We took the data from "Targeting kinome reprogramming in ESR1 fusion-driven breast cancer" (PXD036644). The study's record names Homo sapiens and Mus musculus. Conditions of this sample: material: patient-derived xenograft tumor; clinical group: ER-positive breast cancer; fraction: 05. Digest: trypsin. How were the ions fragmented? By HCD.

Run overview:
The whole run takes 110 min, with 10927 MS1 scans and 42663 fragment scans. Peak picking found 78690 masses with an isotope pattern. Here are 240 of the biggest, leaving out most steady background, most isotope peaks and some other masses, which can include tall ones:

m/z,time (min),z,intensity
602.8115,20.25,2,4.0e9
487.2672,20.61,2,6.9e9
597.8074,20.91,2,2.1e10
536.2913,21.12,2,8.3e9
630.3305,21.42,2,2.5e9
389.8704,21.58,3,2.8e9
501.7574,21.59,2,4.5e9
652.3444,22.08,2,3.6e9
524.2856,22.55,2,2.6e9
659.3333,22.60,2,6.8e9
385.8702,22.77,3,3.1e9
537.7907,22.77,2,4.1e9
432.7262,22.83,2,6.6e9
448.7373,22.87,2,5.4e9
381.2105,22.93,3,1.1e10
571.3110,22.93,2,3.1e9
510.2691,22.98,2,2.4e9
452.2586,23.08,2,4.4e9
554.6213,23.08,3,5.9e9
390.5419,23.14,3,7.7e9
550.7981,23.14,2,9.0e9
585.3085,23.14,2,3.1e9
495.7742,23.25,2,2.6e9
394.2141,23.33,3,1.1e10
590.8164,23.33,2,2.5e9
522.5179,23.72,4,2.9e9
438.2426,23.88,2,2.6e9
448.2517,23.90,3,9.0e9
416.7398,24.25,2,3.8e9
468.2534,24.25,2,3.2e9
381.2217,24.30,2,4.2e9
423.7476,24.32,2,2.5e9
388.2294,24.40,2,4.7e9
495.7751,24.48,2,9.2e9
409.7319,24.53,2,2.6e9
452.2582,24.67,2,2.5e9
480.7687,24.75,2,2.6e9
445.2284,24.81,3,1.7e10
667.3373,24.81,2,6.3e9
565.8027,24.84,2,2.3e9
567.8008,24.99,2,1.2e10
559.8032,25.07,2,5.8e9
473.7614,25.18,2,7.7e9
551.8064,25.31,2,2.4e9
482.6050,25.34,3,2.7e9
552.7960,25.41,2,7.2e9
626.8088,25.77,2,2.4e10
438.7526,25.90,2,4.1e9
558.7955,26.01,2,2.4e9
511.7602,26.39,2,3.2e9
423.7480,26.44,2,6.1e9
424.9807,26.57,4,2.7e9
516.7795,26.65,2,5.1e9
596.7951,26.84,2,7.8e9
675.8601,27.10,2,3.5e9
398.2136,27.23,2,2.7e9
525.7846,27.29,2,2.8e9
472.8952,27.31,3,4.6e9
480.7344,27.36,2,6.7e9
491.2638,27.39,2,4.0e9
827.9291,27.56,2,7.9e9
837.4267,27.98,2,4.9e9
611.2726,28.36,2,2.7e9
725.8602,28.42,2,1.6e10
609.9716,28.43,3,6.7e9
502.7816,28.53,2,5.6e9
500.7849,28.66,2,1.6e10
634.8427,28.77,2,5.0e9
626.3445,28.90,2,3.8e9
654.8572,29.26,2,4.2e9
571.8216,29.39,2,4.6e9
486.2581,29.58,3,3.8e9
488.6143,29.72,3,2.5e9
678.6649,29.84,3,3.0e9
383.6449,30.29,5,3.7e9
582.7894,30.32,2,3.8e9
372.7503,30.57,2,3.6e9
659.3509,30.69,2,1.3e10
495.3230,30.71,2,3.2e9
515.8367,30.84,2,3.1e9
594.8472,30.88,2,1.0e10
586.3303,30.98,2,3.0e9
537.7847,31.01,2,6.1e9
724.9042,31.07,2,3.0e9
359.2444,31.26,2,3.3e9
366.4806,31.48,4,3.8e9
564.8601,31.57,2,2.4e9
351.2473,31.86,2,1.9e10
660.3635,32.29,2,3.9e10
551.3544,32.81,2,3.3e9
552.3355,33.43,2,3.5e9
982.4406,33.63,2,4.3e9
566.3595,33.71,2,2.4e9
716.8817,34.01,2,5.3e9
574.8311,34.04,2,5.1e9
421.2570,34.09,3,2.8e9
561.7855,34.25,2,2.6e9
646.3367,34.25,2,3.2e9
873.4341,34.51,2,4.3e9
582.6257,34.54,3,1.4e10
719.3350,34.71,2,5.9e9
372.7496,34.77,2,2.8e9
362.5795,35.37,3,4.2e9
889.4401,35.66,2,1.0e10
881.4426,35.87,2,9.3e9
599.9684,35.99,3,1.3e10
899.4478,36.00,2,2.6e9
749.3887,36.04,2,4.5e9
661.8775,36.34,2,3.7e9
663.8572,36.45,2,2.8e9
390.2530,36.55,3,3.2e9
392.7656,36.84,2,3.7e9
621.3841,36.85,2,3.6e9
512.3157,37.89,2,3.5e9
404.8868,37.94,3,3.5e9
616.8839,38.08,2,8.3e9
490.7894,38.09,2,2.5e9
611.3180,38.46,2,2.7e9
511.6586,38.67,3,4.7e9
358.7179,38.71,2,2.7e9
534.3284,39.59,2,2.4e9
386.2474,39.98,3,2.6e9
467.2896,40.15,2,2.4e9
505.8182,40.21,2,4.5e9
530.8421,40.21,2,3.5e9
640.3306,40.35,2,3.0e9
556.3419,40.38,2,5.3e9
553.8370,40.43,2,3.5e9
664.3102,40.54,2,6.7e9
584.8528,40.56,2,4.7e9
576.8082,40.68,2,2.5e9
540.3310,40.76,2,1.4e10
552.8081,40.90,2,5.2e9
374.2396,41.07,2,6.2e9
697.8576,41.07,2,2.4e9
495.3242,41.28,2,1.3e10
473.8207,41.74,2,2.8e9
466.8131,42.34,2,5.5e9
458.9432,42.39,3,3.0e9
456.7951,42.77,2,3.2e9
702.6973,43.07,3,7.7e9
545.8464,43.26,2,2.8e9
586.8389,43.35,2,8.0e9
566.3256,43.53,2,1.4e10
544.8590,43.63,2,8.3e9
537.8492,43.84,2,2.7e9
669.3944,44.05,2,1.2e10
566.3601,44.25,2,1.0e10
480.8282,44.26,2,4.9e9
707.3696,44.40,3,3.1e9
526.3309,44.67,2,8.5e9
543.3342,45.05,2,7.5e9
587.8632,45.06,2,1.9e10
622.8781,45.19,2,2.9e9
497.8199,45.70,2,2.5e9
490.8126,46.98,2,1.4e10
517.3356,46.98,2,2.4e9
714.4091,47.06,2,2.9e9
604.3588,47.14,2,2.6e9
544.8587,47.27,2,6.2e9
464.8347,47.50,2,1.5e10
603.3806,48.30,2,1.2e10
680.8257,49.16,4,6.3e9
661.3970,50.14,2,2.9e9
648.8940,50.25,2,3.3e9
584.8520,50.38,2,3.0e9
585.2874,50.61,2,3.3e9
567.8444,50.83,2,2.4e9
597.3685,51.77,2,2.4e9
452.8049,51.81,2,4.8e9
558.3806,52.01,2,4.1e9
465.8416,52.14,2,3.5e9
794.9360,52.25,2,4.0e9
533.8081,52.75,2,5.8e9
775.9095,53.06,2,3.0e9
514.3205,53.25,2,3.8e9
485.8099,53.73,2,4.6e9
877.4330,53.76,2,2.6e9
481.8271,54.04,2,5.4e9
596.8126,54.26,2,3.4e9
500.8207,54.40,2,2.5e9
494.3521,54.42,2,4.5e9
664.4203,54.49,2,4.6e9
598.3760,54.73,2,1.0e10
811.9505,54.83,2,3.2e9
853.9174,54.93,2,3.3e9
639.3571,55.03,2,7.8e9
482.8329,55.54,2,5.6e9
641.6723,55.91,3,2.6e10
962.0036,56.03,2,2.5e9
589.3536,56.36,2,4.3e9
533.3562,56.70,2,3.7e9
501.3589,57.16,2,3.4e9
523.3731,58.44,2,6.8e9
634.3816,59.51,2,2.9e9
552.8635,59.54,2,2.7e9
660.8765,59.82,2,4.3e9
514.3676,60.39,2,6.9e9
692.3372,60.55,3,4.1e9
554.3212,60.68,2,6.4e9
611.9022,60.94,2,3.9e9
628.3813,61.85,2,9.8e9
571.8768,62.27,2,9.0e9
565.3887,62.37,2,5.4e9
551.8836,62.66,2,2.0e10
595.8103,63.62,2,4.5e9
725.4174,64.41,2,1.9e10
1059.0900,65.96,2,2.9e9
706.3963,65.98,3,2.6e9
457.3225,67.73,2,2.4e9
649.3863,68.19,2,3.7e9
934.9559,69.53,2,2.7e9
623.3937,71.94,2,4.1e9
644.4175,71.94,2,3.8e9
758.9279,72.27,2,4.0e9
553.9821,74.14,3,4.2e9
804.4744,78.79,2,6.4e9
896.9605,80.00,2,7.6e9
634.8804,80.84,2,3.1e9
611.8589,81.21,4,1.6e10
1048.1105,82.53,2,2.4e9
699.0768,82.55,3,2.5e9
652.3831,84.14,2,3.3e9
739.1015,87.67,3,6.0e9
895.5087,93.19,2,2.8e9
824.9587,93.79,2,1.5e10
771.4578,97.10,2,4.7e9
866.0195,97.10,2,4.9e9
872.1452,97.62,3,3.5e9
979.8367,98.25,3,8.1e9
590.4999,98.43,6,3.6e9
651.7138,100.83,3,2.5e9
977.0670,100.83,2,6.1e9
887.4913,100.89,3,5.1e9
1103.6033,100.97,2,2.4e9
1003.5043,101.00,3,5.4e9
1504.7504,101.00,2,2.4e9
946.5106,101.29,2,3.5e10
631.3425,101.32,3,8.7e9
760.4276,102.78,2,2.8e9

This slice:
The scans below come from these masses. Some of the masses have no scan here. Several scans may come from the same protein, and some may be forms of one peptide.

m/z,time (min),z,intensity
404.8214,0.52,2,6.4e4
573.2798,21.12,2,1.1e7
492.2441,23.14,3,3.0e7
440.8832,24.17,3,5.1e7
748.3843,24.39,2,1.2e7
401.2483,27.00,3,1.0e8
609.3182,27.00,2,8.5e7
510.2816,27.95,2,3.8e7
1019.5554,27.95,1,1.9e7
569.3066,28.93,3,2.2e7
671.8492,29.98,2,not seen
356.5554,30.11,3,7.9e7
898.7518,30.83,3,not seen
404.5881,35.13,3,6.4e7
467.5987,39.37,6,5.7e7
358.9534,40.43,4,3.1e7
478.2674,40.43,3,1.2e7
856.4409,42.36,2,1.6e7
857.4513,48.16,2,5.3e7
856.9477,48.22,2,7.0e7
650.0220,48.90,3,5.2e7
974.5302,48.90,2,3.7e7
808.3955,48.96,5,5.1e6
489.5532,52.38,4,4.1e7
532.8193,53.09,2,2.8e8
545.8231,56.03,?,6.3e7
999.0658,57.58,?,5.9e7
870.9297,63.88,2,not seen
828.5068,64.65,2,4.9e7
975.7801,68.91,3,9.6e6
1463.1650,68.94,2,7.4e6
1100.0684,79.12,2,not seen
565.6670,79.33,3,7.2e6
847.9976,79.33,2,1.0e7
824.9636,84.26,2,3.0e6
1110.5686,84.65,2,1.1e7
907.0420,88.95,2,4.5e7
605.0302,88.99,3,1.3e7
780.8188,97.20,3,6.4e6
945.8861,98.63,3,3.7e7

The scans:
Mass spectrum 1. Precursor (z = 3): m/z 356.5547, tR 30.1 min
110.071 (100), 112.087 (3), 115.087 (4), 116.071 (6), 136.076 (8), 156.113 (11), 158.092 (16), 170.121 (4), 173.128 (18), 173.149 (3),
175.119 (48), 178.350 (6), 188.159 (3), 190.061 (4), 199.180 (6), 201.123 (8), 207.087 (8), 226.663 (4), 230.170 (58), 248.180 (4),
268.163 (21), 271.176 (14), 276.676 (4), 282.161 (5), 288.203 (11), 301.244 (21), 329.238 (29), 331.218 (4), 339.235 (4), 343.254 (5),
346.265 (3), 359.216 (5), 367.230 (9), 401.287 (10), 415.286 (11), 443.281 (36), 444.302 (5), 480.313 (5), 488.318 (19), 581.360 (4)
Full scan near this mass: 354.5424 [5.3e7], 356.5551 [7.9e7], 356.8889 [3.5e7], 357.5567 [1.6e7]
Proposed peptides:
1. [TMT6plex]-VNHSLLR: 99%
From: Protein phosphatase 1 regulatory subunit 37 (PPP1R37, O75864)
Ion assignments:
110.071: immonium H
230.170: tag ion
175.119: y1
443.281: b2
329.238: b1
301.244: a1
488.318: y4
173.128: internal SL-CO
158.092: y1-NH3
271.176: y2-NH3
415.286: a2
288.203: y2
401.287: y3
201.123: internal SL
282.161: b3-NH3++
112.087: immonium R-NH3

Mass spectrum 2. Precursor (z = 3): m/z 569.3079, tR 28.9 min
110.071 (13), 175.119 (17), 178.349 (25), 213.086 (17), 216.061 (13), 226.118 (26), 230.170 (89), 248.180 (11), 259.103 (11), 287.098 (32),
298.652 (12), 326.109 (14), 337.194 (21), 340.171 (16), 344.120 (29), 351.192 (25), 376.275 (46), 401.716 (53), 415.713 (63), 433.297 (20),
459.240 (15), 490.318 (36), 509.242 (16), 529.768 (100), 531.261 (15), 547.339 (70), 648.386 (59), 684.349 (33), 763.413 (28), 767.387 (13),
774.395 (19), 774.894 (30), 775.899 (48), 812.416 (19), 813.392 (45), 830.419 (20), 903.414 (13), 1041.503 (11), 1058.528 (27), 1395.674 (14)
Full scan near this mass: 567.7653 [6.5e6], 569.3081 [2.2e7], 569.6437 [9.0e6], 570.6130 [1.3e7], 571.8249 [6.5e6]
Proposed peptides:
1. [TMT6plex]-ERGEEIDTGGGK[TMT6plex]: 99%
From: Regulator of nonsense transcripts 3A (UPF3A, Q9H1J1)
Ion assignments:
529.768: b7++
230.170: tag ion
547.339: y4
415.713: b5++
648.386: y5
376.275: y1
813.392: b5-NH3
490.318: y3
684.349: b4-NH3
763.413: y6
1058.528: b7
351.192: b4++
433.297: y2
830.419: b5
812.416: b5-H2O
1041.503: b7-NH3

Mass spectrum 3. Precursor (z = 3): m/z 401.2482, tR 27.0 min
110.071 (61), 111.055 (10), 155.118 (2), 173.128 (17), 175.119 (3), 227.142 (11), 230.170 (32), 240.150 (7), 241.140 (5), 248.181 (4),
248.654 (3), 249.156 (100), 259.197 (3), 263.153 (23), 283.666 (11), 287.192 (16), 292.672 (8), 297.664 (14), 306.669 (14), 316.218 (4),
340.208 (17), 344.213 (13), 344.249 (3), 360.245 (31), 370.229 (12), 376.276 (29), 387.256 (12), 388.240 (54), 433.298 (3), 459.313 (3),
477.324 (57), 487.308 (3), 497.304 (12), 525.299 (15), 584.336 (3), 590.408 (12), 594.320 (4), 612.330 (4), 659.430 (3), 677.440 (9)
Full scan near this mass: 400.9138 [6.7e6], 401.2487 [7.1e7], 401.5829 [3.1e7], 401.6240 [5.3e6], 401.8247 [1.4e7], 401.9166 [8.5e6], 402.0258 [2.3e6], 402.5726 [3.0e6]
Proposed peptides:
1. [TMT6plex]-GTHSLTK[TMT6plex]: 99%
From: Cystatin-C (Cst3, P21460, Mus musculus)
Ion assignments:
110.071: immonium H
477.324: y2
388.240: b2
230.170: tag ion
360.245: a2
376.276: y1
263.153: b3++
287.192: b1
525.299: b3
306.669: b4++
297.664: b4-H2O++
497.304: a3
590.408: y3
370.229: b2-H2O
677.440: y4
612.330: b4
594.320: b4-H2O
584.336: a4
259.197: a1
459.313: y2-H2O
659.430: y4-H2O

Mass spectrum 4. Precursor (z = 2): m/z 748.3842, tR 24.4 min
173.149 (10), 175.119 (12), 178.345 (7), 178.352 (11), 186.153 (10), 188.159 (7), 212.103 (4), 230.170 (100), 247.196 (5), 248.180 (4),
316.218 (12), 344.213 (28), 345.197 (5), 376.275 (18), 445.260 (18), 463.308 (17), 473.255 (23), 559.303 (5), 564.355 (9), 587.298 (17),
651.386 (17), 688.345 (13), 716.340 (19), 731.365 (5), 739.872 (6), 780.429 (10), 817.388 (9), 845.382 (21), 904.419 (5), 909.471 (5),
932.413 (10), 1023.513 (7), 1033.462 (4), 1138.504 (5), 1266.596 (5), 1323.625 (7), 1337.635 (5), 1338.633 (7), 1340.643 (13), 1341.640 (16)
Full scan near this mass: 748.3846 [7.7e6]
Proposed peptides:
1. [TMT6plex]-NENEESTSK[TMT6plex]: 99%
From: Zinc finger protein with KRAB and SCAN domains 1 (ZKSCAN1, P17029)
Ion assignments:
230.170: tag ion
344.213: b1
473.255: b2
845.382: b5
716.340: b4
445.260: a2
376.275: y1
651.386: y4
463.308: y2
587.298: b3
688.345: a4
316.218: a1
932.413: b6
780.429: y5
564.355: y3
817.388: a5
1023.513: y7
739.872: precursor-NH3++
909.471: y6
559.303: a3
904.419: a6
1033.462: b7

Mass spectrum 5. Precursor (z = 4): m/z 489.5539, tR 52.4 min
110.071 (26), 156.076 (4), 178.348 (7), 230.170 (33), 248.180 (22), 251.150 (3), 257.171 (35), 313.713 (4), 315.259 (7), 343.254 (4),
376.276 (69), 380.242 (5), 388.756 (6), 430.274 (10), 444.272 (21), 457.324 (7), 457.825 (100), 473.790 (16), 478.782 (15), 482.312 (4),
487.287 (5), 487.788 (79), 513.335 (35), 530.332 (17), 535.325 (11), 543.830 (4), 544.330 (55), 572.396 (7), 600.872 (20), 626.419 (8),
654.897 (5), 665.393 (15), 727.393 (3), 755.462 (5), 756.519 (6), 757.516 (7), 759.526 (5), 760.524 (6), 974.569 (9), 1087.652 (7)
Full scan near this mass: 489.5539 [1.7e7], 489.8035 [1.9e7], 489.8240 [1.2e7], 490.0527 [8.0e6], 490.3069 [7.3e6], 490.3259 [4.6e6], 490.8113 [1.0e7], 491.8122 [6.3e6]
Proposed peptides: unassigned

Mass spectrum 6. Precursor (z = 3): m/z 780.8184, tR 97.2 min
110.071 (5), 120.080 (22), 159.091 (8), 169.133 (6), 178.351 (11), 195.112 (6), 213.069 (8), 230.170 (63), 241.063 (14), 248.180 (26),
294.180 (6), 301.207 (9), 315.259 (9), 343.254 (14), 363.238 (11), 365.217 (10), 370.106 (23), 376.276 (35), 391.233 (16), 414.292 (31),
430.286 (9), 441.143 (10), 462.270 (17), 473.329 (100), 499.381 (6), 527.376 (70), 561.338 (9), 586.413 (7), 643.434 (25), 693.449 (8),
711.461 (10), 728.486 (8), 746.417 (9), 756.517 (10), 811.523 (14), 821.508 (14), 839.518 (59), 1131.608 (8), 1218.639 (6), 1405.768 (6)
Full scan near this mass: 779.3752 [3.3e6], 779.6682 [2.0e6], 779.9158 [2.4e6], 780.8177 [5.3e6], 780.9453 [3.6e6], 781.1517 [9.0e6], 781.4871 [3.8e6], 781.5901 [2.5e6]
Proposed peptides:
1. [TMT6plex]-ALLPSQPPPVAVNALGLPK[TMT6plex]: 99%
From: Palladin (Palld, Q9ET54, Mus musculus)
Ion assignments:
473.329: y2
527.376: b3
230.170: tag ion
839.518: b6
376.276: y1
414.292: b2
643.434: y4
462.270: internal PPPVA
391.233: internal PPPV
821.508: b6-H2O
811.523: a6
711.461: b5
756.517: y5
365.217: internal PPVA
301.207: b1
561.338: internal PPPVAV
693.449: b5-H2O
586.413: y3
195.112: internal PP
294.180: internal PPV
499.381: a3

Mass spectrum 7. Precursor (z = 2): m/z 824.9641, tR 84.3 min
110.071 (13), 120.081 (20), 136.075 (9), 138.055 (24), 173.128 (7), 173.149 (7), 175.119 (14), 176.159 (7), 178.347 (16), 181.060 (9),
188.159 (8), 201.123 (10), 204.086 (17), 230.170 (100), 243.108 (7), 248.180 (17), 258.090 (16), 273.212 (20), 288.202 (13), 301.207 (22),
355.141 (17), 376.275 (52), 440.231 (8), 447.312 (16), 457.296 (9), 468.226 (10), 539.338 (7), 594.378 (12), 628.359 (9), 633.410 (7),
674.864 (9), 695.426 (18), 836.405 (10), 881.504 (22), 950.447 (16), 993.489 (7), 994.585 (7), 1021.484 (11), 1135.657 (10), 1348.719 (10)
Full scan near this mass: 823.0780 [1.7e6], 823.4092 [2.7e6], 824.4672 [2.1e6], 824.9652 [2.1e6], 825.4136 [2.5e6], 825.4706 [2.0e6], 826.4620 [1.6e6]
Proposed peptides:
1. [TMT6plex]-APPC[Carbamidomethyl]IWTFAK[TMT6plex]: 99%
From: Protein TMED8 (TMED8, Q6PL24)
Ion assignments:
230.170: tag ion
376.275: y1
881.504: y5
301.207: b1
273.212: a1
120.081: immonium F
695.426: y4
355.141: internal PPC[Carbamidomethyl]
447.312: y2
594.378: y3
1348.719: y9
468.226: internal PPC[Carbamidomethyl]I
674.864: y9++
994.585: y6

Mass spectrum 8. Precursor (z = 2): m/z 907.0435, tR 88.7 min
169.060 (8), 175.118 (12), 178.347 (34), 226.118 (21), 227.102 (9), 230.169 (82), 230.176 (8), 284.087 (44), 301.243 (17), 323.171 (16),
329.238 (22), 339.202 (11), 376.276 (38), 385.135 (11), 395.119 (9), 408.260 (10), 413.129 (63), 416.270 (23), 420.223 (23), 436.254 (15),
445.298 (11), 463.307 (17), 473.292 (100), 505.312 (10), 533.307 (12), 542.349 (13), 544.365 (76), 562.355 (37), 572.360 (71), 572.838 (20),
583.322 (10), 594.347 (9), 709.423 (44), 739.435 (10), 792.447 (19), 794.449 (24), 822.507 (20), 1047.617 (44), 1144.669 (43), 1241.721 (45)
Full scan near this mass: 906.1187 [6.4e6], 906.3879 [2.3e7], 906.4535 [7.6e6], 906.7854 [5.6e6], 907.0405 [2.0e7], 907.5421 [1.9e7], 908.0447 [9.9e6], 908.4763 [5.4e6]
Proposed peptides:
1. [TMT6plex]-VSGVPPPQIFWK[TMT6plex]: 99%
From: Palladin (Palld, Q9ET54, Mus musculus)
Ion assignments:
473.292: b3
230.169: tag ion
544.365: a4
572.360: b4
1241.721: y8
709.423: y3
1047.617: y6
1144.669: y7
376.276: y1
562.355: y2
416.270: b2
420.223: internal PPPQ
329.238: b1
226.118: internal PQ
822.507: y4
572.838: y7++
301.243: a1
323.171: internal PPQ
436.254: internal PPQI
533.307: internal PPPQI
445.298: a3
339.202: internal PQI
583.322: internal PPQIF

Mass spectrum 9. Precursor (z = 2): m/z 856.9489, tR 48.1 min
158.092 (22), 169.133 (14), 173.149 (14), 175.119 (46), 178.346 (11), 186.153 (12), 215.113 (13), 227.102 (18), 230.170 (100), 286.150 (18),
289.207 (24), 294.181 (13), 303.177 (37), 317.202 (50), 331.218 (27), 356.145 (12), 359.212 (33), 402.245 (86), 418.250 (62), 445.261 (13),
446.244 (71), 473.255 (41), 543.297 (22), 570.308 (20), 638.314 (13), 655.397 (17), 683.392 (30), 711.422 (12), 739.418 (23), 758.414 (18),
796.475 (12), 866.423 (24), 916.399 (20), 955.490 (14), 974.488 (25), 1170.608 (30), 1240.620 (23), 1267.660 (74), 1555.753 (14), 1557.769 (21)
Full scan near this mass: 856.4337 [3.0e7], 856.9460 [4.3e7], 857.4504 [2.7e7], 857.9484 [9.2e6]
Proposed peptides:
1. [TMT6plex]-SEPPVSEQLDVAGR: 99%
From: Phosphofurin acidic cluster sorting protein 1 (PACS1, Q6VY07)
Ion assignments:
230.170: tag ion
402.245: y4
1267.660: y12
446.244: b2
418.250: a2
317.202: b1
175.119: y1
303.177: y3
1170.608: y11
974.488: y9
289.207: a1
739.418: b5
543.297: b3
158.092: y1-NH3
758.414: y7
227.102: internal EP
286.150: y3-NH3
955.490: b7
294.181: internal PPV
215.113: y2-NH3
638.314: internal PPVSEQ
711.422: a5
Probably co-isolated: [TMT6plex]-ENPLLPEEEEQR (2+, m/z 856.43): b2 473.255, b3 570.308, b4 683.392, b5 796.475, y7 916.399

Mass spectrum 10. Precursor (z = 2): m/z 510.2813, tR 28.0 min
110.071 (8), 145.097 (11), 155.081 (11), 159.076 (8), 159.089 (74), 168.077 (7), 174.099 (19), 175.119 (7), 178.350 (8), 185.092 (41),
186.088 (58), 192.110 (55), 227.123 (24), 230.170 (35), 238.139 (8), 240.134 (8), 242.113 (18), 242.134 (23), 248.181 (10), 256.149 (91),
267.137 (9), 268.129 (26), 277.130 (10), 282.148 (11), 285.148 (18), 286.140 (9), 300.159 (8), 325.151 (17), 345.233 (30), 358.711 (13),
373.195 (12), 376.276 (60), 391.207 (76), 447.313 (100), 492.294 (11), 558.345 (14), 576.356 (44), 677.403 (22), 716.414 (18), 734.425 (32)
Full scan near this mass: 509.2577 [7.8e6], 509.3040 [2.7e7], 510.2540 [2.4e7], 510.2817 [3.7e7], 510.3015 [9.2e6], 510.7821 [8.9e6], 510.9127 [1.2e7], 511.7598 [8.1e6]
Proposed peptides:
1. [Acetyl]-AATGTEAK[TMT6plex]: 99%
From: Uridine phosphorylase 1 (Upp1, P52624, Mus musculus)
Ion assignments:
447.313: y2
376.276: y1
576.356: y3
185.092: b2
230.170: tag ion
734.425: y5
268.129: b3-H2O
677.403: y4
716.414: y5-H2O
325.151: b4-H2O
558.345: y3-H2O
358.711: y5-H2O++
286.140: b3

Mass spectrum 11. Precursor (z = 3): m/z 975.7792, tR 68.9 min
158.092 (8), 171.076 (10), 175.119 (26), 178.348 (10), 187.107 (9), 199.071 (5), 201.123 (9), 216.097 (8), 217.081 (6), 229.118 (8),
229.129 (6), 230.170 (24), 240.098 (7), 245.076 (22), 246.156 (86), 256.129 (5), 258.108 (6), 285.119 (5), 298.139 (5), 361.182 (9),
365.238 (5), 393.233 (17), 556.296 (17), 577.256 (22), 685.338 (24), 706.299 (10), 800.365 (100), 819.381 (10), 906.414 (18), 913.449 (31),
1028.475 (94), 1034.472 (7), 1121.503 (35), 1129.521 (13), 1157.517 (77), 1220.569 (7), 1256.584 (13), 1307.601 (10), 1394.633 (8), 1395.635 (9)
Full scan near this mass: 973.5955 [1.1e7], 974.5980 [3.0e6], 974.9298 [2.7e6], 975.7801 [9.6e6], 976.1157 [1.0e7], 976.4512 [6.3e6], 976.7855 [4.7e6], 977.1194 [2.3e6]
Proposed peptides:
1. [TMT6plex]-YYEDLDEVSSTSSVSQSLESEDAR: 99%
From: Nuclear pore complex protein Nup214 (NUP214, P35658)
Ion assignments:
800.365: b4
1028.475: b6
246.156: y2
1157.517: b7
1121.503: y10
913.449: b5
175.119: y1
230.170: tag ion
685.338: b3
577.256: y5
245.076: internal ED
906.414: y8
393.233: b1
556.296: b2
1129.521: a7
1256.584: b8
706.299: y6
819.381: y7
1307.601: y12
1395.635: y13 iso1
361.182: y3
201.123: internal SL
187.107: internal VS
216.097: internal SQ
1394.633: y13
229.118: internal DL
158.092: y1-NH3
1220.569: y11
1034.472: y9
229.129: y2-NH3
217.081: internal ES
199.071: internal ES-H2O
365.238: a1

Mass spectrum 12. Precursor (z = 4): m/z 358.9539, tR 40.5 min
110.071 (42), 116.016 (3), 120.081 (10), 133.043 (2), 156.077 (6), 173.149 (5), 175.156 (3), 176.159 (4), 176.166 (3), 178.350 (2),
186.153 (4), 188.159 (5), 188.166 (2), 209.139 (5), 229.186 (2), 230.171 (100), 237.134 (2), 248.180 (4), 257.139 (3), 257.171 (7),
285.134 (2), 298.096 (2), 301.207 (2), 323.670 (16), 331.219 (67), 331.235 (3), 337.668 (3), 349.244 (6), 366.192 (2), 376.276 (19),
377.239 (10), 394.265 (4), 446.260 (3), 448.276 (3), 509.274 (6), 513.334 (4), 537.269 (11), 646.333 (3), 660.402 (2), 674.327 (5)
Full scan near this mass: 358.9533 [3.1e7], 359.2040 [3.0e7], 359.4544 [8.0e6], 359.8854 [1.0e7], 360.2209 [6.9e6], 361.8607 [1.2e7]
Proposed peptides:
1. [TMT6plex]-FC[Carbamidomethyl]HVFHK[TMT6plex]: 99%
From: Huntingtin-interacting protein 1 (HIP1, O00291)
Ion assignments:
230.171: tag ion
110.071: immonium H
376.276: y1
537.269: b2
120.081: immonium F
377.239: b1
257.171: y2++
509.274: a2
349.244: a1
674.327: b3
513.334: y2
646.333: a3
337.668: b3++
660.402: y3
133.043: immonium C(cam)

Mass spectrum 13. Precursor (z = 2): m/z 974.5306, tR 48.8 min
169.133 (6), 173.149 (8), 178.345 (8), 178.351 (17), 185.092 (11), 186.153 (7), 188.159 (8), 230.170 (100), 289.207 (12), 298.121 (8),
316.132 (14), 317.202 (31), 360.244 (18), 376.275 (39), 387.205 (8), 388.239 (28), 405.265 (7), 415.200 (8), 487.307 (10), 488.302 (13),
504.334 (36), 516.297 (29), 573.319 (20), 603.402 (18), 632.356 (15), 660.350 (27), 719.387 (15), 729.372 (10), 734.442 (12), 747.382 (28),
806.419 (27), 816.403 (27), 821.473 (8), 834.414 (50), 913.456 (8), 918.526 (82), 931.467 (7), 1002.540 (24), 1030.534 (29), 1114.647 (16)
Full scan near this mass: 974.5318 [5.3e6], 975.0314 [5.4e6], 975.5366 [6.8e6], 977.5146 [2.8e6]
Proposed peptides:
1. [TMT6plex]-SAQGSSSPVPSMVQK[TMT6plex]: 99%
From: Nuclear pore complex protein Nup214 (NUP214, P35658)
Ion assignments:
230.170: tag ion
918.526: y6
834.414: b7
376.275: y1
504.334: y2
317.202: b1
1030.534: b9
516.297: b3
747.382: b6
388.239: b2
660.350: b5
806.419: a7
816.403: b7-H2O
1002.540: a9
573.319: b4
603.402: y3
360.244: a2
1114.647: y8
719.387: a6
632.356: a5
316.132: internal PSM
488.302: a3
734.442: y4
289.207: a1
185.092: internal SP
487.307: y2-NH3
729.372: b6-H2O
415.200: internal VPSM
298.121: internal PSM-H2O
913.456: b8-H2O
821.473: y5
931.467: b8

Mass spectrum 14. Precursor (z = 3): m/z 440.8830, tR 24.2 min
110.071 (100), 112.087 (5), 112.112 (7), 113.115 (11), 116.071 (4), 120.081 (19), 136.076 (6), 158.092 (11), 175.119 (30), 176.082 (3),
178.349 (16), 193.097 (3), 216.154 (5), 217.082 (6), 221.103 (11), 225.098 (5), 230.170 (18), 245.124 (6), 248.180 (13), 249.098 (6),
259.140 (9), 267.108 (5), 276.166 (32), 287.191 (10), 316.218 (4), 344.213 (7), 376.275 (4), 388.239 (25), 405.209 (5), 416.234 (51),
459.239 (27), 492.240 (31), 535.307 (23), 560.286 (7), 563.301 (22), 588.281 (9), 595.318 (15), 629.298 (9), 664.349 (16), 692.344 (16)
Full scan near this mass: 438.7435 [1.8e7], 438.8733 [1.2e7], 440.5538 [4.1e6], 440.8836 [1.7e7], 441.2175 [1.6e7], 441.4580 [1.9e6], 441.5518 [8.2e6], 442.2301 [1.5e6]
Proposed peptides:
1. [TMT6plex]-GEFEHSETR: 99%
From: RNA-binding protein 6 (RBM6, P78332)
Ion assignments:
110.071: immonium H
416.234: b2
276.166: y2
492.240: y4
175.119: y1
388.239: a2
535.307: a3
563.301: b3
120.081: immonium F
230.170: tag ion
664.349: a4
692.344: b4
158.092: y1-NH3
287.191: b1
259.140: y2-NH3
629.298: y5
249.098: internal EH-H2O
217.082: internal SE
225.098: internal HS
405.209: y3
112.087: immonium R-NH3
267.108: internal EH

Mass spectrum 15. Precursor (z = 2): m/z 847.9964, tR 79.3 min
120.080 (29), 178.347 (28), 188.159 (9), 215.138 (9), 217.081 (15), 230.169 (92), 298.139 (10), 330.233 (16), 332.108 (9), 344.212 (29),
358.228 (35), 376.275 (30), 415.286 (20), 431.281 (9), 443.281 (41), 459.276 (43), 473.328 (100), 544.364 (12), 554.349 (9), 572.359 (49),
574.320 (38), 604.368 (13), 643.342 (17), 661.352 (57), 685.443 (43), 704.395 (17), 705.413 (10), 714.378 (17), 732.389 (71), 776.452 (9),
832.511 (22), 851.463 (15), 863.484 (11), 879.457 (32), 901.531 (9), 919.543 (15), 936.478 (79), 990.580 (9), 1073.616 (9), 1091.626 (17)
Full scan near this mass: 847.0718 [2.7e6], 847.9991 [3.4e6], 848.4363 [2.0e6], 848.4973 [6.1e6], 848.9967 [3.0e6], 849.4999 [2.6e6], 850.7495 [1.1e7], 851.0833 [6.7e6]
Proposed peptides:
1. [TMT6plex]-QTLLFSATMPK[TMT6plex]: 99%
From: Probable ATP-dependent RNA helicase DDX41 (DDX41, Q9UJV9)
Ion assignments:
473.328: y2
230.169: tag ion
572.359: b3
685.443: b4
459.276: b2
358.228: b1
376.275: y1
120.080: immonium F
832.511: b5
1091.626: b8
330.233: a1
919.543: b6
604.368: y3
544.364: a3
863.484: y6
705.413: y4
990.580: b7
431.281: a2
776.452: y5
554.349: b3-H2O
1073.616: b8-H2O
901.531: b6-H2O
215.138: internal TL

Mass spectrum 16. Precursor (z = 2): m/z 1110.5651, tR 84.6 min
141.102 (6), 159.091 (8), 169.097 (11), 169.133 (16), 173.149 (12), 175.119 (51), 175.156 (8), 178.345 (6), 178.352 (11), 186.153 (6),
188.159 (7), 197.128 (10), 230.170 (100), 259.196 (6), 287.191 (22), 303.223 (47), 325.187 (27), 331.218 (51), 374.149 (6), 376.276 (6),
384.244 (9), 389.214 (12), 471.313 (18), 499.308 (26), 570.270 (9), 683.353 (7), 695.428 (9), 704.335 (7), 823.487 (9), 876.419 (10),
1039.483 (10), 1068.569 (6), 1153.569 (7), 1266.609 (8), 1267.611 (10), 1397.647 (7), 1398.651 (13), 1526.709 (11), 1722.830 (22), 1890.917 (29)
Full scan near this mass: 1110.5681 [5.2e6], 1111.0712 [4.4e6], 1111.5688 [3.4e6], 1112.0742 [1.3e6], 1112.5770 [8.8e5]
Proposed peptides:
1. [TMT6plex]-TPAPVQMNLYATWEVDR: 99%
From: Phosphofurin acidic cluster sorting protein 1 (PACS1, Q6VY07)
Ion assignments:
230.170: tag ion
331.218: b1
175.119: y1
303.223: a1
325.187: internal PVQ
499.308: b3
471.313: a3
169.133: internal PV-CO
389.214: y3
169.097: internal PA
1039.483: y8
1267.611: y10 iso1
197.128: internal PV
876.419: y7
695.428: b5
823.487: b6
570.270: internal PVQMN
1266.609: y10
159.091: immonium W
704.335: y5
683.353: internal PVQMNL
1397.647: y11
141.102: internal PA-CO
1068.569: b8
374.149: internal QMN

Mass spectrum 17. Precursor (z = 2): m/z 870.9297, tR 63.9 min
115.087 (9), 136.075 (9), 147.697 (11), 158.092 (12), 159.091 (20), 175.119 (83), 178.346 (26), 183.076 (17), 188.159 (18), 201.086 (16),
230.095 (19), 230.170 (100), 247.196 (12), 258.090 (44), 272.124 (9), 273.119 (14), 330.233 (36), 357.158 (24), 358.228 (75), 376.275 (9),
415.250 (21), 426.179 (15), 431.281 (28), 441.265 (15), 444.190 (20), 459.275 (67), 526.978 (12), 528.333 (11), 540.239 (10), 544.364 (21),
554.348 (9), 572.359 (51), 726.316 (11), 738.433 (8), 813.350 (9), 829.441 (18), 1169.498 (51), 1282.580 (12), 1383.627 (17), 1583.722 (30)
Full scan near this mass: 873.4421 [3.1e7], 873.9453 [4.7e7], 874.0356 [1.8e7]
Proposed peptides:
1. [TMT6plex]-QTLPC[Carbamidomethyl]VSWSYDR: 99%
From: Mediator of RNA polymerase II transcription subunit 13-like (MED13L, Q71F56)
Ion assignments:
230.170: tag ion
175.119: y1
358.228: b1
459.275: b2
572.359: b3
1169.498: y9
258.090: internal PC[Carbamidomethyl]
330.233: a1
431.281: a2
357.158: internal PC[Carbamidomethyl]V
544.364: a3
159.091: immonium W
444.190: internal PC[Carbamidomethyl]VS
230.095: internal PC[Carbamidomethyl]-CO
829.441: b5
1383.627: y11
441.265: b2-H2O
273.119: y2-NH3
1282.580: y10
158.092: y1-NH3
726.316: y5
540.239: y4
813.350: y6
554.348: b3-H2O
136.075: immonium Y

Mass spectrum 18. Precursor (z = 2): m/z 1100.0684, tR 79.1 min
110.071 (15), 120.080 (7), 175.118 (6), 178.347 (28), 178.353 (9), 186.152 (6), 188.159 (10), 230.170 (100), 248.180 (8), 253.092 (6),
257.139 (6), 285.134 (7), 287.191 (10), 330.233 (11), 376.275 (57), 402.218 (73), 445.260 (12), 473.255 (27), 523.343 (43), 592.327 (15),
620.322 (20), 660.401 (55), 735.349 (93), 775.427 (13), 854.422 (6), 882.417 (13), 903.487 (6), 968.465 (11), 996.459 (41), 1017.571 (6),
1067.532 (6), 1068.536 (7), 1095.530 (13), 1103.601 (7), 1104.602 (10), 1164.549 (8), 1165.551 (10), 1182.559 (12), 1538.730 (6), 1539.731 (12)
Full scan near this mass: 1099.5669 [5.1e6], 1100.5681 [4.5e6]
Proposed peptides:
1. [TMT6plex]-GDAFDFNVSLQDHFK[TMT6plex] selected as M+1: 99%
From: Adaptin ear-binding coat-associated protein 1 (NECAP1, Q8NC96)
Ion assignments:
230.170: tag ion
735.349: b5
402.218: b2
376.275: y1
660.401: y3
523.343: y2
996.459: b7
473.255: b3
620.322: b4
592.327: a4
110.071: immonium H
775.427: y4
882.417: b6
1095.530: b8
1539.731: b12 iso1
1182.559: b9
445.260: a3
968.465: a7
1165.551: b9-H2O iso1
287.191: b1
1104.602: y7 iso1
1164.549: b9-H2O
285.134: internal HF
1103.601: y7
120.080: immonium F
1068.536: a8 iso1
854.422: a6
1067.532: a8
903.487: y5
1538.730: b12
257.139: internal HF-CO
253.092: internal DH

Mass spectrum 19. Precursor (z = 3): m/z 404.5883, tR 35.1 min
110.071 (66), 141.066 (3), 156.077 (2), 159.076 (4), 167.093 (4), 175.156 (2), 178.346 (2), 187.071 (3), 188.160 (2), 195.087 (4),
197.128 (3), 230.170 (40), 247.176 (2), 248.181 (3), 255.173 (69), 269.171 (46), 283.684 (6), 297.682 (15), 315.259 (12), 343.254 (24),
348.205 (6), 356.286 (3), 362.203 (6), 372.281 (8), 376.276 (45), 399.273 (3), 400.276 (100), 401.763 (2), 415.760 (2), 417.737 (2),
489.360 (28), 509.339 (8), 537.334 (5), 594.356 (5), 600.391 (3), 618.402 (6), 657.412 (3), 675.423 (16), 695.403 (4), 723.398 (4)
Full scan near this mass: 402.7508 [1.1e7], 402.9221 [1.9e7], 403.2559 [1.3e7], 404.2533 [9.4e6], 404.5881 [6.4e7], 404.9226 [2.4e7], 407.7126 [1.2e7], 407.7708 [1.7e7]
Proposed peptides:
1. [TMT6plex]-LGHGELK[TMT6plex]: 90%
2. [TMT6plex]-IGHGELK[TMT6plex]: 5%
Mass alone cannot separate the I and L versions.
From: Mediator of RNA polymerase II transcription subunit 13-like (MED13L, Q71F56) (or a close relative)
Ion assignments (top candidate):
400.276: b2
110.071: immonium H
269.171: b3++
376.276: y1
230.170: tag ion
489.360: y2
343.254: b1
675.423: y4
297.682: b4++
315.259: a1
509.339: a3
372.281: a2
362.203: b5++
618.402: y3
594.356: b4
537.334: b3
195.087: internal GH
167.093: internal GH-CO
723.398: b5
695.403: a5
159.076: internal GE-CO
187.071: internal GE
600.391: y3-H2O
657.412: y4-H2O

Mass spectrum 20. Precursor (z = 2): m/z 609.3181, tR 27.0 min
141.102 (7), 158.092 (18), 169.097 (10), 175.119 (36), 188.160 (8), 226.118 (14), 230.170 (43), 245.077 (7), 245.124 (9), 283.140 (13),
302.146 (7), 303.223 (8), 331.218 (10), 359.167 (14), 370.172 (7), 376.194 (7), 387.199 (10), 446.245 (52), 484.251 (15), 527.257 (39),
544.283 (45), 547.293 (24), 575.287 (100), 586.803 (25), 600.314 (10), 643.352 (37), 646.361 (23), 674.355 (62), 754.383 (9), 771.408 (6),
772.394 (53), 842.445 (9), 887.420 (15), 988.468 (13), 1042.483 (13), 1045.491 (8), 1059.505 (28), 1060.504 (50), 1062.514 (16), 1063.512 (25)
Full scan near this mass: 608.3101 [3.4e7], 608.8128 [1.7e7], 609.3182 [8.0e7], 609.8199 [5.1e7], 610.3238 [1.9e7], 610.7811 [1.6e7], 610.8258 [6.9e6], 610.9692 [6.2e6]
Proposed peptides:
1. [TMT6plex]-TDEVPAGGSR: 99%
From: Probable ATP-dependent RNA helicase DDX41 (DDX41, Q9UJV9)
Ion assignments:
575.287: b3
674.355: b4
772.394: y8
446.245: b2
544.283: y6
230.170: tag ion
527.257: y6-NH3
643.352: y7
175.119: y1
547.293: a3
646.361: a4
158.092: y1-NH3
887.420: y9
359.167: y4-NH3
226.118: internal PAG
283.140: internal PAGG
331.218: b1
600.314: precursor-H2O++
169.097: internal PA
245.124: y2-NH3
842.445: b6
754.383: y8-H2O
303.223: a1
370.172: internal PAGGS
141.102: internal PA-CO
245.077: internal DE
376.194: y4
302.146: y3-NH3
771.408: b5

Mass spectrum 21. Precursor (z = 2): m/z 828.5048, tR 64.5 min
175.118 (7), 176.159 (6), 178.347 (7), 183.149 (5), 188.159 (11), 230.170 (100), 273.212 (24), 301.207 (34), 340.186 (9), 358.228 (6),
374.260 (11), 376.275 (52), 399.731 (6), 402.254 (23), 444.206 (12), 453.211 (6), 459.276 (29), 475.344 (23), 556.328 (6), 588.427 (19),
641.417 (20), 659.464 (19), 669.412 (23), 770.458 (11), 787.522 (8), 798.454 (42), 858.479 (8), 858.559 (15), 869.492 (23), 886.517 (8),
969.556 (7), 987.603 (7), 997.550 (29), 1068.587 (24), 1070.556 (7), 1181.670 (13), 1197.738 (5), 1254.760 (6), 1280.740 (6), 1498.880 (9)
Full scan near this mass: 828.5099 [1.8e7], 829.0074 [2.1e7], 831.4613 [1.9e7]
Proposed peptides:
1. [TMT6plex]-ATGPLEAQALVK[TMT6plex]: 99%
From: Protein TMED8 (TMED8, Q6PL24)
Ion assignments:
230.170: tag ion
376.275: y1
798.454: b6
301.207: b1
459.276: b3
997.550: b8
1068.587: b9
273.212: a1
669.412: b5
402.254: b2
475.344: y2
869.492: b7
641.417: a5
588.427: y3
659.464: y4
858.559: y6
1181.670: b10
770.458: a6
374.260: a2
340.186: internal PLE
787.522: y5
969.556: a8
987.603: y7
1254.760: y10
1280.740: b11
556.328: b4
1197.738: y9

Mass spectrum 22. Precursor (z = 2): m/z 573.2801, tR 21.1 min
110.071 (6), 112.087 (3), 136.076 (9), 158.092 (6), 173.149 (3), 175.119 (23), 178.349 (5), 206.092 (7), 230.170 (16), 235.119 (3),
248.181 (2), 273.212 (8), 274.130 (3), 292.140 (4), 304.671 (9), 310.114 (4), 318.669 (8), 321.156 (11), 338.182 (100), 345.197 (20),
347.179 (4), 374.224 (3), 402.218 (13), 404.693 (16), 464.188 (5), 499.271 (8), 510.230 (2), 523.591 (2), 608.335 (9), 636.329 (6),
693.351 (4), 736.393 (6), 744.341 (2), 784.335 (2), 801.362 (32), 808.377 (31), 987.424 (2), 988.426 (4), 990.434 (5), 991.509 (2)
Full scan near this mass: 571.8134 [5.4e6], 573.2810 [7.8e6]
Proposed peptides:
1. [TMT6plex]-DGPHGDYR: 99%
From: RNA-binding protein 6 (RBM6, P78332)
Ion assignments:
338.182: y2
801.362: y7
808.377: b6
175.119: y1
345.197: b1
404.693: b6++
230.170: tag ion
402.218: b2
321.156: y2-NH3
136.076: immonium Y
608.335: a4
318.669: b4++
499.271: b3
158.092: y1-NH3
636.329: b4
110.071: immonium H
693.351: b5
292.140: internal GPH
347.179: b5++
310.114: internal HGD
374.224: a2
112.087: immonium R-NH3
235.119: internal PH
744.341: y6
510.230: y4
784.335: y7-NH3

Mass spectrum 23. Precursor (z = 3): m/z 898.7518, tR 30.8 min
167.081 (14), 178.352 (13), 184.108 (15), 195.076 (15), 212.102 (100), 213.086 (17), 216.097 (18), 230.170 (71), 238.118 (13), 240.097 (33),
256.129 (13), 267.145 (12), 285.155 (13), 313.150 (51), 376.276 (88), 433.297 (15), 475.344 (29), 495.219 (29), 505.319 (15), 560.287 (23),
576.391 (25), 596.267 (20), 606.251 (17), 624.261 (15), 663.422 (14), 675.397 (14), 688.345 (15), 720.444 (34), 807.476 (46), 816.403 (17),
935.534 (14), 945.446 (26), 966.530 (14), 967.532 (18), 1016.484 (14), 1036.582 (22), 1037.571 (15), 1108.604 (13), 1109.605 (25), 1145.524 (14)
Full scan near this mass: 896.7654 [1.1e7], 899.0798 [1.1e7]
Proposed peptides:
1. [TMT6plex]-DSQQQEAETPPTSSSGC[Carbamidomethyl]GGGAGK[TMT6plex]: 90%
From: Regulator of nonsense transcripts 3A (UPF3A, Q9H1J1)
Ion assignments:
376.276: y1
230.170: tag ion
945.446: b6
560.287: b3
816.403: b5
433.297: y2
688.345: b4
1016.484: b7
1145.524: b8
675.397: y6

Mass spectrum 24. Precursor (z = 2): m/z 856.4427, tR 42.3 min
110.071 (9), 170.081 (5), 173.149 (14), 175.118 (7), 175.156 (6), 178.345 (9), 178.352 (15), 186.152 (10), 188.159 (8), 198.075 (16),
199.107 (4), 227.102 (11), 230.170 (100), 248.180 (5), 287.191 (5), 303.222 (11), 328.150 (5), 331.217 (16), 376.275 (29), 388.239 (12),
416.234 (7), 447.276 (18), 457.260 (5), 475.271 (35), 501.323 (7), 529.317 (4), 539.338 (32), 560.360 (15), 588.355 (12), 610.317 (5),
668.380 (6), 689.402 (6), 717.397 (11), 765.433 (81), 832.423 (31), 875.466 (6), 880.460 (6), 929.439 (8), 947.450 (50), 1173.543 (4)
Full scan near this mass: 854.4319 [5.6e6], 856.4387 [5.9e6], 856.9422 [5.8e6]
Proposed peptides:
1. [TMT6plex]-TGSIEDDPEYK[TMT6plex]: 99%
From: Regulator of nonsense transcripts 3A (UPF3A, Q9H1J1)
Ion assignments:
230.170: tag ion
765.433: y4
947.450: b7
475.271: b3
539.338: y2
832.423: b6
376.275: y1
447.276: a3
331.217: b1
560.360: a4
588.355: b4
388.239: b2
303.222: a1
227.102: internal PE
717.397: b5
929.439: b7-H2O
880.460: y5
689.402: a5
668.380: y3
457.260: b3-H2O
1173.543: b9
199.107: internal PE-CO

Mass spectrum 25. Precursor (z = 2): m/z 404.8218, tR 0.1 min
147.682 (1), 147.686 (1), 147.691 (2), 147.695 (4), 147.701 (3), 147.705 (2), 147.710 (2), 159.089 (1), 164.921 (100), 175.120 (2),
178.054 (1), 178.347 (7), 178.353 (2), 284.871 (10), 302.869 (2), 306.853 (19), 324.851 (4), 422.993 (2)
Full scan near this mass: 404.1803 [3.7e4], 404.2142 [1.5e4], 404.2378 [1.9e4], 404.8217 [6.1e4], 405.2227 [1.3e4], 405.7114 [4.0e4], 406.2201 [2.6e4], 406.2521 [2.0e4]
Proposed peptides: unidentified

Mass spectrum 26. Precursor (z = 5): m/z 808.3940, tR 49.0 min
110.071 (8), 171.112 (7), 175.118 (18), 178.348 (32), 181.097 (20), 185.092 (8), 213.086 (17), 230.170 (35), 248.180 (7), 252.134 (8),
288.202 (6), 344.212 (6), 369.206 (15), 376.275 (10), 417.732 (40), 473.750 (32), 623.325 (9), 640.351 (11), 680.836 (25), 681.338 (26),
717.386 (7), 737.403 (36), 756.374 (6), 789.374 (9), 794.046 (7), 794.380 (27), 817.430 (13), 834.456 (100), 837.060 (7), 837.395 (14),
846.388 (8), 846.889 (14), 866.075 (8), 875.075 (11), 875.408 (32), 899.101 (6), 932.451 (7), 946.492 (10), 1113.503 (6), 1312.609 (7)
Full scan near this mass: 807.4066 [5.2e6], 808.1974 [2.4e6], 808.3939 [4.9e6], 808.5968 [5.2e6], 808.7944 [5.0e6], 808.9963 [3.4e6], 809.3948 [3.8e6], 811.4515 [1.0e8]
Proposed peptides:
1. [TMT6plex]-NFSRPDGLEDSEDSK[TMT6plex]EDENVPTAPDPPSQHLR selected as M+1: 50%
2. [TMT6plex]-NFSRPDGLEDSEDSK[TMT6plex]EDEN[Deamidated]VPTAPDPPSQHLR: 40%
A deamidated peptide is hard to tell from a heavier isotope of the unmodified one.
From: Tax1-binding protein 1 (TAX1BP1, Q86VP1)
Ion assignments (top candidate):
834.456: y7
417.732: y7++
737.403: y6
230.170: tag ion
473.750: b6++
875.408: b19+++ iso1
794.380: b17+++ iso1
681.338: b10++ iso1
680.836: b10++
175.118: y1
213.086: internal PD
369.206: y6++
837.395: b18+++ iso1
846.889: b13++ iso1
817.430: y7-NH3
875.075: b19+++
640.351: y5
946.492: b6
623.325: b9++
846.388: b13++
185.092: internal PS
110.071: immonium H
932.451: y8-NH3
794.046: b17+++
837.060: b18+++
717.386: b4-NH3
171.112: internal GL
344.212: b1
288.202: y2

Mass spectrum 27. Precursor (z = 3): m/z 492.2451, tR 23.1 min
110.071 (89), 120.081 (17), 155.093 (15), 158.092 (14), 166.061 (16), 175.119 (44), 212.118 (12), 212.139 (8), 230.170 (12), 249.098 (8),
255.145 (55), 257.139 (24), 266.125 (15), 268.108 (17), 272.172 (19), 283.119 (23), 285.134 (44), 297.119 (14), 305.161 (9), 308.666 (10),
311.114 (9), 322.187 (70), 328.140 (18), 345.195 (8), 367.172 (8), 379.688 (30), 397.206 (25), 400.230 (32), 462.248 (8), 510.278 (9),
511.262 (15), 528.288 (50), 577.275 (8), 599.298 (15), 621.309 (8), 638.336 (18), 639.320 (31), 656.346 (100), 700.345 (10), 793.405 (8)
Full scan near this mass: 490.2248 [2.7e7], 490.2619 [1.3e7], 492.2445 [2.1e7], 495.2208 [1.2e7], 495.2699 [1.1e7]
Proposed peptides:
1. [TMT6plex]-DRDTPHSDFR: 99%
From: RNA-binding protein 6 (RBM6, P78332)
Ion assignments:
110.071: immonium H
322.187: y2
175.119: y1
120.081: immonium F
599.298: b3-NH3
158.092: y1-NH3
230.170: tag ion
700.345: b4-NH3
308.666: b3++
305.161: y2-NH3
345.195: b1
577.275: b8++

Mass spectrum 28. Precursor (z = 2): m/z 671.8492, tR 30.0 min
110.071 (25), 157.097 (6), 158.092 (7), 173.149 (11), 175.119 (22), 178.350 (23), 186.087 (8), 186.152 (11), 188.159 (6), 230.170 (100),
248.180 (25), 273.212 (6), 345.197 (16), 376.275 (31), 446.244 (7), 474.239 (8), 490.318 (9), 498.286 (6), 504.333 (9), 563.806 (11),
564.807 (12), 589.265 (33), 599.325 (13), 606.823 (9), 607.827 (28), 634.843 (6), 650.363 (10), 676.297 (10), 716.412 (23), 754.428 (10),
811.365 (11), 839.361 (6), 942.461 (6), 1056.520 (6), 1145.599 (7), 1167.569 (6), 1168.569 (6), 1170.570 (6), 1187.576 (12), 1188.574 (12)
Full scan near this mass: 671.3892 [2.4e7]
Proposed peptides:
1. [TMT6plex]-DEDSYQK[TMT6plex]: 99%
From: Phosphofurin acidic cluster sorting protein 1 (PACS1, Q6VY07)
Ion assignments:
230.170: tag ion
589.265: b3
376.275: y1
345.197: b1
811.365: a5
676.297: b4
754.428: y4
504.333: y2
474.239: b2
446.244: a2
839.361: b5

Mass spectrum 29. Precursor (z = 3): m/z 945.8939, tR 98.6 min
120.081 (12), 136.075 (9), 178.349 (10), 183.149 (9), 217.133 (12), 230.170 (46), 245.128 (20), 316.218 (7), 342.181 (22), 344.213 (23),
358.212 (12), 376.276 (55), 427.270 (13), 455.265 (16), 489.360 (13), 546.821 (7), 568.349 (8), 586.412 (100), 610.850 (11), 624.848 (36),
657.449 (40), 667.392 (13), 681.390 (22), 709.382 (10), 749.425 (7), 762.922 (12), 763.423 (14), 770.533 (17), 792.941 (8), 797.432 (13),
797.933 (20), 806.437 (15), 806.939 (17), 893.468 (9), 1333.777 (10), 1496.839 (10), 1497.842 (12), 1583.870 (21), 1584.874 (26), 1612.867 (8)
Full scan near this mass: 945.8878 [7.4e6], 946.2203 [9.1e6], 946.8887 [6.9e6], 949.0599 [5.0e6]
Proposed peptides:
1. [TMT6plex]-NPERPSPIQLYSPPFILAPIK[TMT6plex]: 90%
From: Mediator of RNA polymerase II transcription subunit 13-like (MED13L, Q71F56)
Ion assignments:
586.412: y3
376.276: y1
230.170: tag ion
657.449: y4
624.848: b9++
344.213: b1
342.181: internal PPF
681.390: b10++
797.933: b12-H2O++ iso1
245.128: internal PF
770.533: y5
806.939: b12++ iso1
455.265: internal PPFI
806.437: b12++
763.423: b11++ iso1
797.432: b12-H2O++
489.360: y2
120.081: immonium F
762.922: b11++
217.133: internal PF-CO
358.212: internal PFI
709.382: b4-NH3
136.075: immonium Y
893.468: b6-NH3
568.349: internal PPFIL
316.218: a1

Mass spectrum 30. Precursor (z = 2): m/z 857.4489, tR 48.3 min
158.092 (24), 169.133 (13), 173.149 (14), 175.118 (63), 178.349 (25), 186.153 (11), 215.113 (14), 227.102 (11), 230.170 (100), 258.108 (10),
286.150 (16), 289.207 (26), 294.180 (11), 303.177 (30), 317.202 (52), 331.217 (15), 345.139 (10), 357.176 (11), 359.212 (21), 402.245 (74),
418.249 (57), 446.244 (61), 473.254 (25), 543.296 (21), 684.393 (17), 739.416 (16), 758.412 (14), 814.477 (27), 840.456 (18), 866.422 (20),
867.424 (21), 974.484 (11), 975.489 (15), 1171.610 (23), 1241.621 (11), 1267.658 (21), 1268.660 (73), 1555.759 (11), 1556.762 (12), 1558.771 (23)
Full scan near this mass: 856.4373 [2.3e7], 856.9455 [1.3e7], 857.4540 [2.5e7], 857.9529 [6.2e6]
Proposed peptides:
1. [TMT6plex]-SEPPVSEQLDVAGR selected as M+1: 90%
From: Phosphofurin acidic cluster sorting protein 1 (PACS1, Q6VY07)
Ion assignments:
230.170: tag ion
402.245: y4
1268.660: y12 iso1
175.118: y1
446.244: b2
418.249: a2
317.202: b1
303.177: y3
289.207: a1
158.092: y1-NH3
543.296: b3
1267.658: y12
739.416: b5
286.150: y3-NH3
975.489: y9 iso1
758.412: y7
215.113: y2-NH3
974.484: y9
294.180: internal PPV
227.102: internal EP
357.176: internal QLD
258.108: internal EQ
345.139: internal SEQ

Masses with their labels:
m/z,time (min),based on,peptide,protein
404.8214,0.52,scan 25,unassigned,-
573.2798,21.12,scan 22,[TMT6plex]-DGPHGDYR,RBM6
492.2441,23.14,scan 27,[TMT6plex]-DRDTPHSDFR,RBM6
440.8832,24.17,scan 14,[TMT6plex]-GEFEHSETR,RBM6
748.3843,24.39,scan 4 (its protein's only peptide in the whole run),[TMT6plex]-NENEESTSK[TMT6plex],ZKSCAN1 (rests on one peptide)
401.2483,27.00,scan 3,[TMT6plex]-GTHSLTK[TMT6plex],Cst3
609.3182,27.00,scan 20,[TMT6plex]-TDEVPAGGSR,DDX41
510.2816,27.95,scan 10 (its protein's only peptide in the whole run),[Acetyl]-AATGTEAK[TMT6plex],Upp1 (rests on one peptide)
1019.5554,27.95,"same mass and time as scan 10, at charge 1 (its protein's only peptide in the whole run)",[Acetyl]-AATGTEAK[TMT6plex],Upp1 (rests on one peptide)
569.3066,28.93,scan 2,[TMT6plex]-ERGEEIDTGGGK[TMT6plex],UPF3A
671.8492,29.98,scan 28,[TMT6plex]-DEDSYQK[TMT6plex],PACS1
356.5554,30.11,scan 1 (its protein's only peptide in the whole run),[TMT6plex]-VNHSLLR,PPP1R37 (rests on one peptide)
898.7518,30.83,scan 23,[TMT6plex]-DSQQQEAETPPTSSSGC[Carbamidomethyl]GGGAGK[TMT6plex],UPF3A
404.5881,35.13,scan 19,[TMT6plex]-LGHGELK[TMT6plex],MED13L (or a close relative)
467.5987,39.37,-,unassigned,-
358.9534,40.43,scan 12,[TMT6plex]-FC[Carbamidomethyl]HVFHK[TMT6plex],HIP1
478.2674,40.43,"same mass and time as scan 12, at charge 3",[TMT6plex]-FC[Carbamidomethyl]HVFHK[TMT6plex],HIP1
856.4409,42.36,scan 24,[TMT6plex]-TGSIEDDPEYK[TMT6plex],UPF3A
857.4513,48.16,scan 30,[TMT6plex]-SEPPVSEQLDVAGR selected as M+1,PACS1
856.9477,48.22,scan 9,[TMT6plex]-SEPPVSEQLDVAGR,PACS1
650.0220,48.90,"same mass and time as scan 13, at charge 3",[TMT6plex]-SAQGSSSPVPSMVQK[TMT6plex],NUP214
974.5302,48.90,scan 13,[TMT6plex]-SAQGSSSPVPSMVQK[TMT6plex],NUP214
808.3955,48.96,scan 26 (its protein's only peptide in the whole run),[TMT6plex]-NFSRPDGLEDSEDSK[TMT6plex]EDENVPTAPDPPSQHLR selected as M+1 (uncertain),TAX1BP1 (rests on one peptide)
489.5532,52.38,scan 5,unassigned,-
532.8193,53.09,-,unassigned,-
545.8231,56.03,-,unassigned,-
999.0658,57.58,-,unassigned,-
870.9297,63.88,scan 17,[TMT6plex]-QTLPC[Carbamidomethyl]VSWSYDR,MED13L
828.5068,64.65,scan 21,[TMT6plex]-ATGPLEAQALVK[TMT6plex],TMED8
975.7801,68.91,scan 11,[TMT6plex]-YYEDLDEVSSTSSVSQSLESEDAR,NUP214
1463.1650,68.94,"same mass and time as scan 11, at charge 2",[TMT6plex]-YYEDLDEVSSTSSVSQSLESEDAR,NUP214
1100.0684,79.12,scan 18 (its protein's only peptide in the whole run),[TMT6plex]-GDAFDFNVSLQDHFK[TMT6plex] selected as M+1,NECAP1 (rests on one peptide)
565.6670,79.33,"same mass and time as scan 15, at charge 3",[TMT6plex]-QTLLFSATMPK[TMT6plex],DDX41
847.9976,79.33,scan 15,[TMT6plex]-QTLLFSATMPK[TMT6plex],DDX41
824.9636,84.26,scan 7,[TMT6plex]-APPC[Carbamidomethyl]IWTFAK[TMT6plex],TMED8
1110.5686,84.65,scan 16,[TMT6plex]-TPAPVQMNLYATWEVDR,PACS1
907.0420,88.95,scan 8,[TMT6plex]-VSGVPPPQIFWK[TMT6plex],Palld
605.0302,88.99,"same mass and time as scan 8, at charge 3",[TMT6plex]-VSGVPPPQIFWK[TMT6plex],Palld
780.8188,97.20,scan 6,[TMT6plex]-ALLPSQPPPVAVNALGLPK[TMT6plex],Palld
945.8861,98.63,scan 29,[TMT6plex]-NPERPSPIQLYSPPFILAPIK[TMT6plex],MED13L

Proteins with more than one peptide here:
- Scans 2, 23 and 24: 3 peptides of Regulator of nonsense transcripts 3A (UPF3A, Q9H1J1). These scans cover residues 36-58, 168-178 and 300-311 of its 476 residues.
- Scans 6 and 8: 2 peptides of Palladin (Palld, Q9ET54, Mus musculus). These scans cover residues 864-882 and 1282-1293 of its 1408 residues.
- Scans 7 and 21: 2 peptides of Protein TMED8 (TMED8, Q6PL24). These scans cover residues 84-95 and 158-167 of its 325 residues.
- Scans 9, 16, 28 and 30: 3 peptides of Phosphofurin acidic cluster sorting protein 1 (PACS1, Q6VY07). These scans cover residues 95-111, 696-709 and 738-744 of its 963 residues.
- Scans 11 and 13: 2 peptides of Nuclear pore complex protein Nup214 (NUP214, P35658). These scans cover residues 651-665 and 977-1000 of its 2090 residues.
- Scans 14, 22 and 27: 3 peptides of RNA-binding protein 6 (RBM6, P78332). These scans cover residues 79-86, 249-258 and 332-340 of its 1123 residues.
- Scans 15 and 20: 2 peptides of Probable ATP-dependent RNA helicase DDX41 (DDX41, Q9UJV9). These scans cover residues 13-22 and 370-380 of its 622 residues.
- Scans 17, 19 and 29: 3 peptides of Mediator of RNA polymerase II transcription subunit 13-like (MED13L, Q71F56). These scans cover residues 1252-1263, 1786-1806 and 1904-1910 of its 2210 residues. 1 of the peptides could also come from a close relative.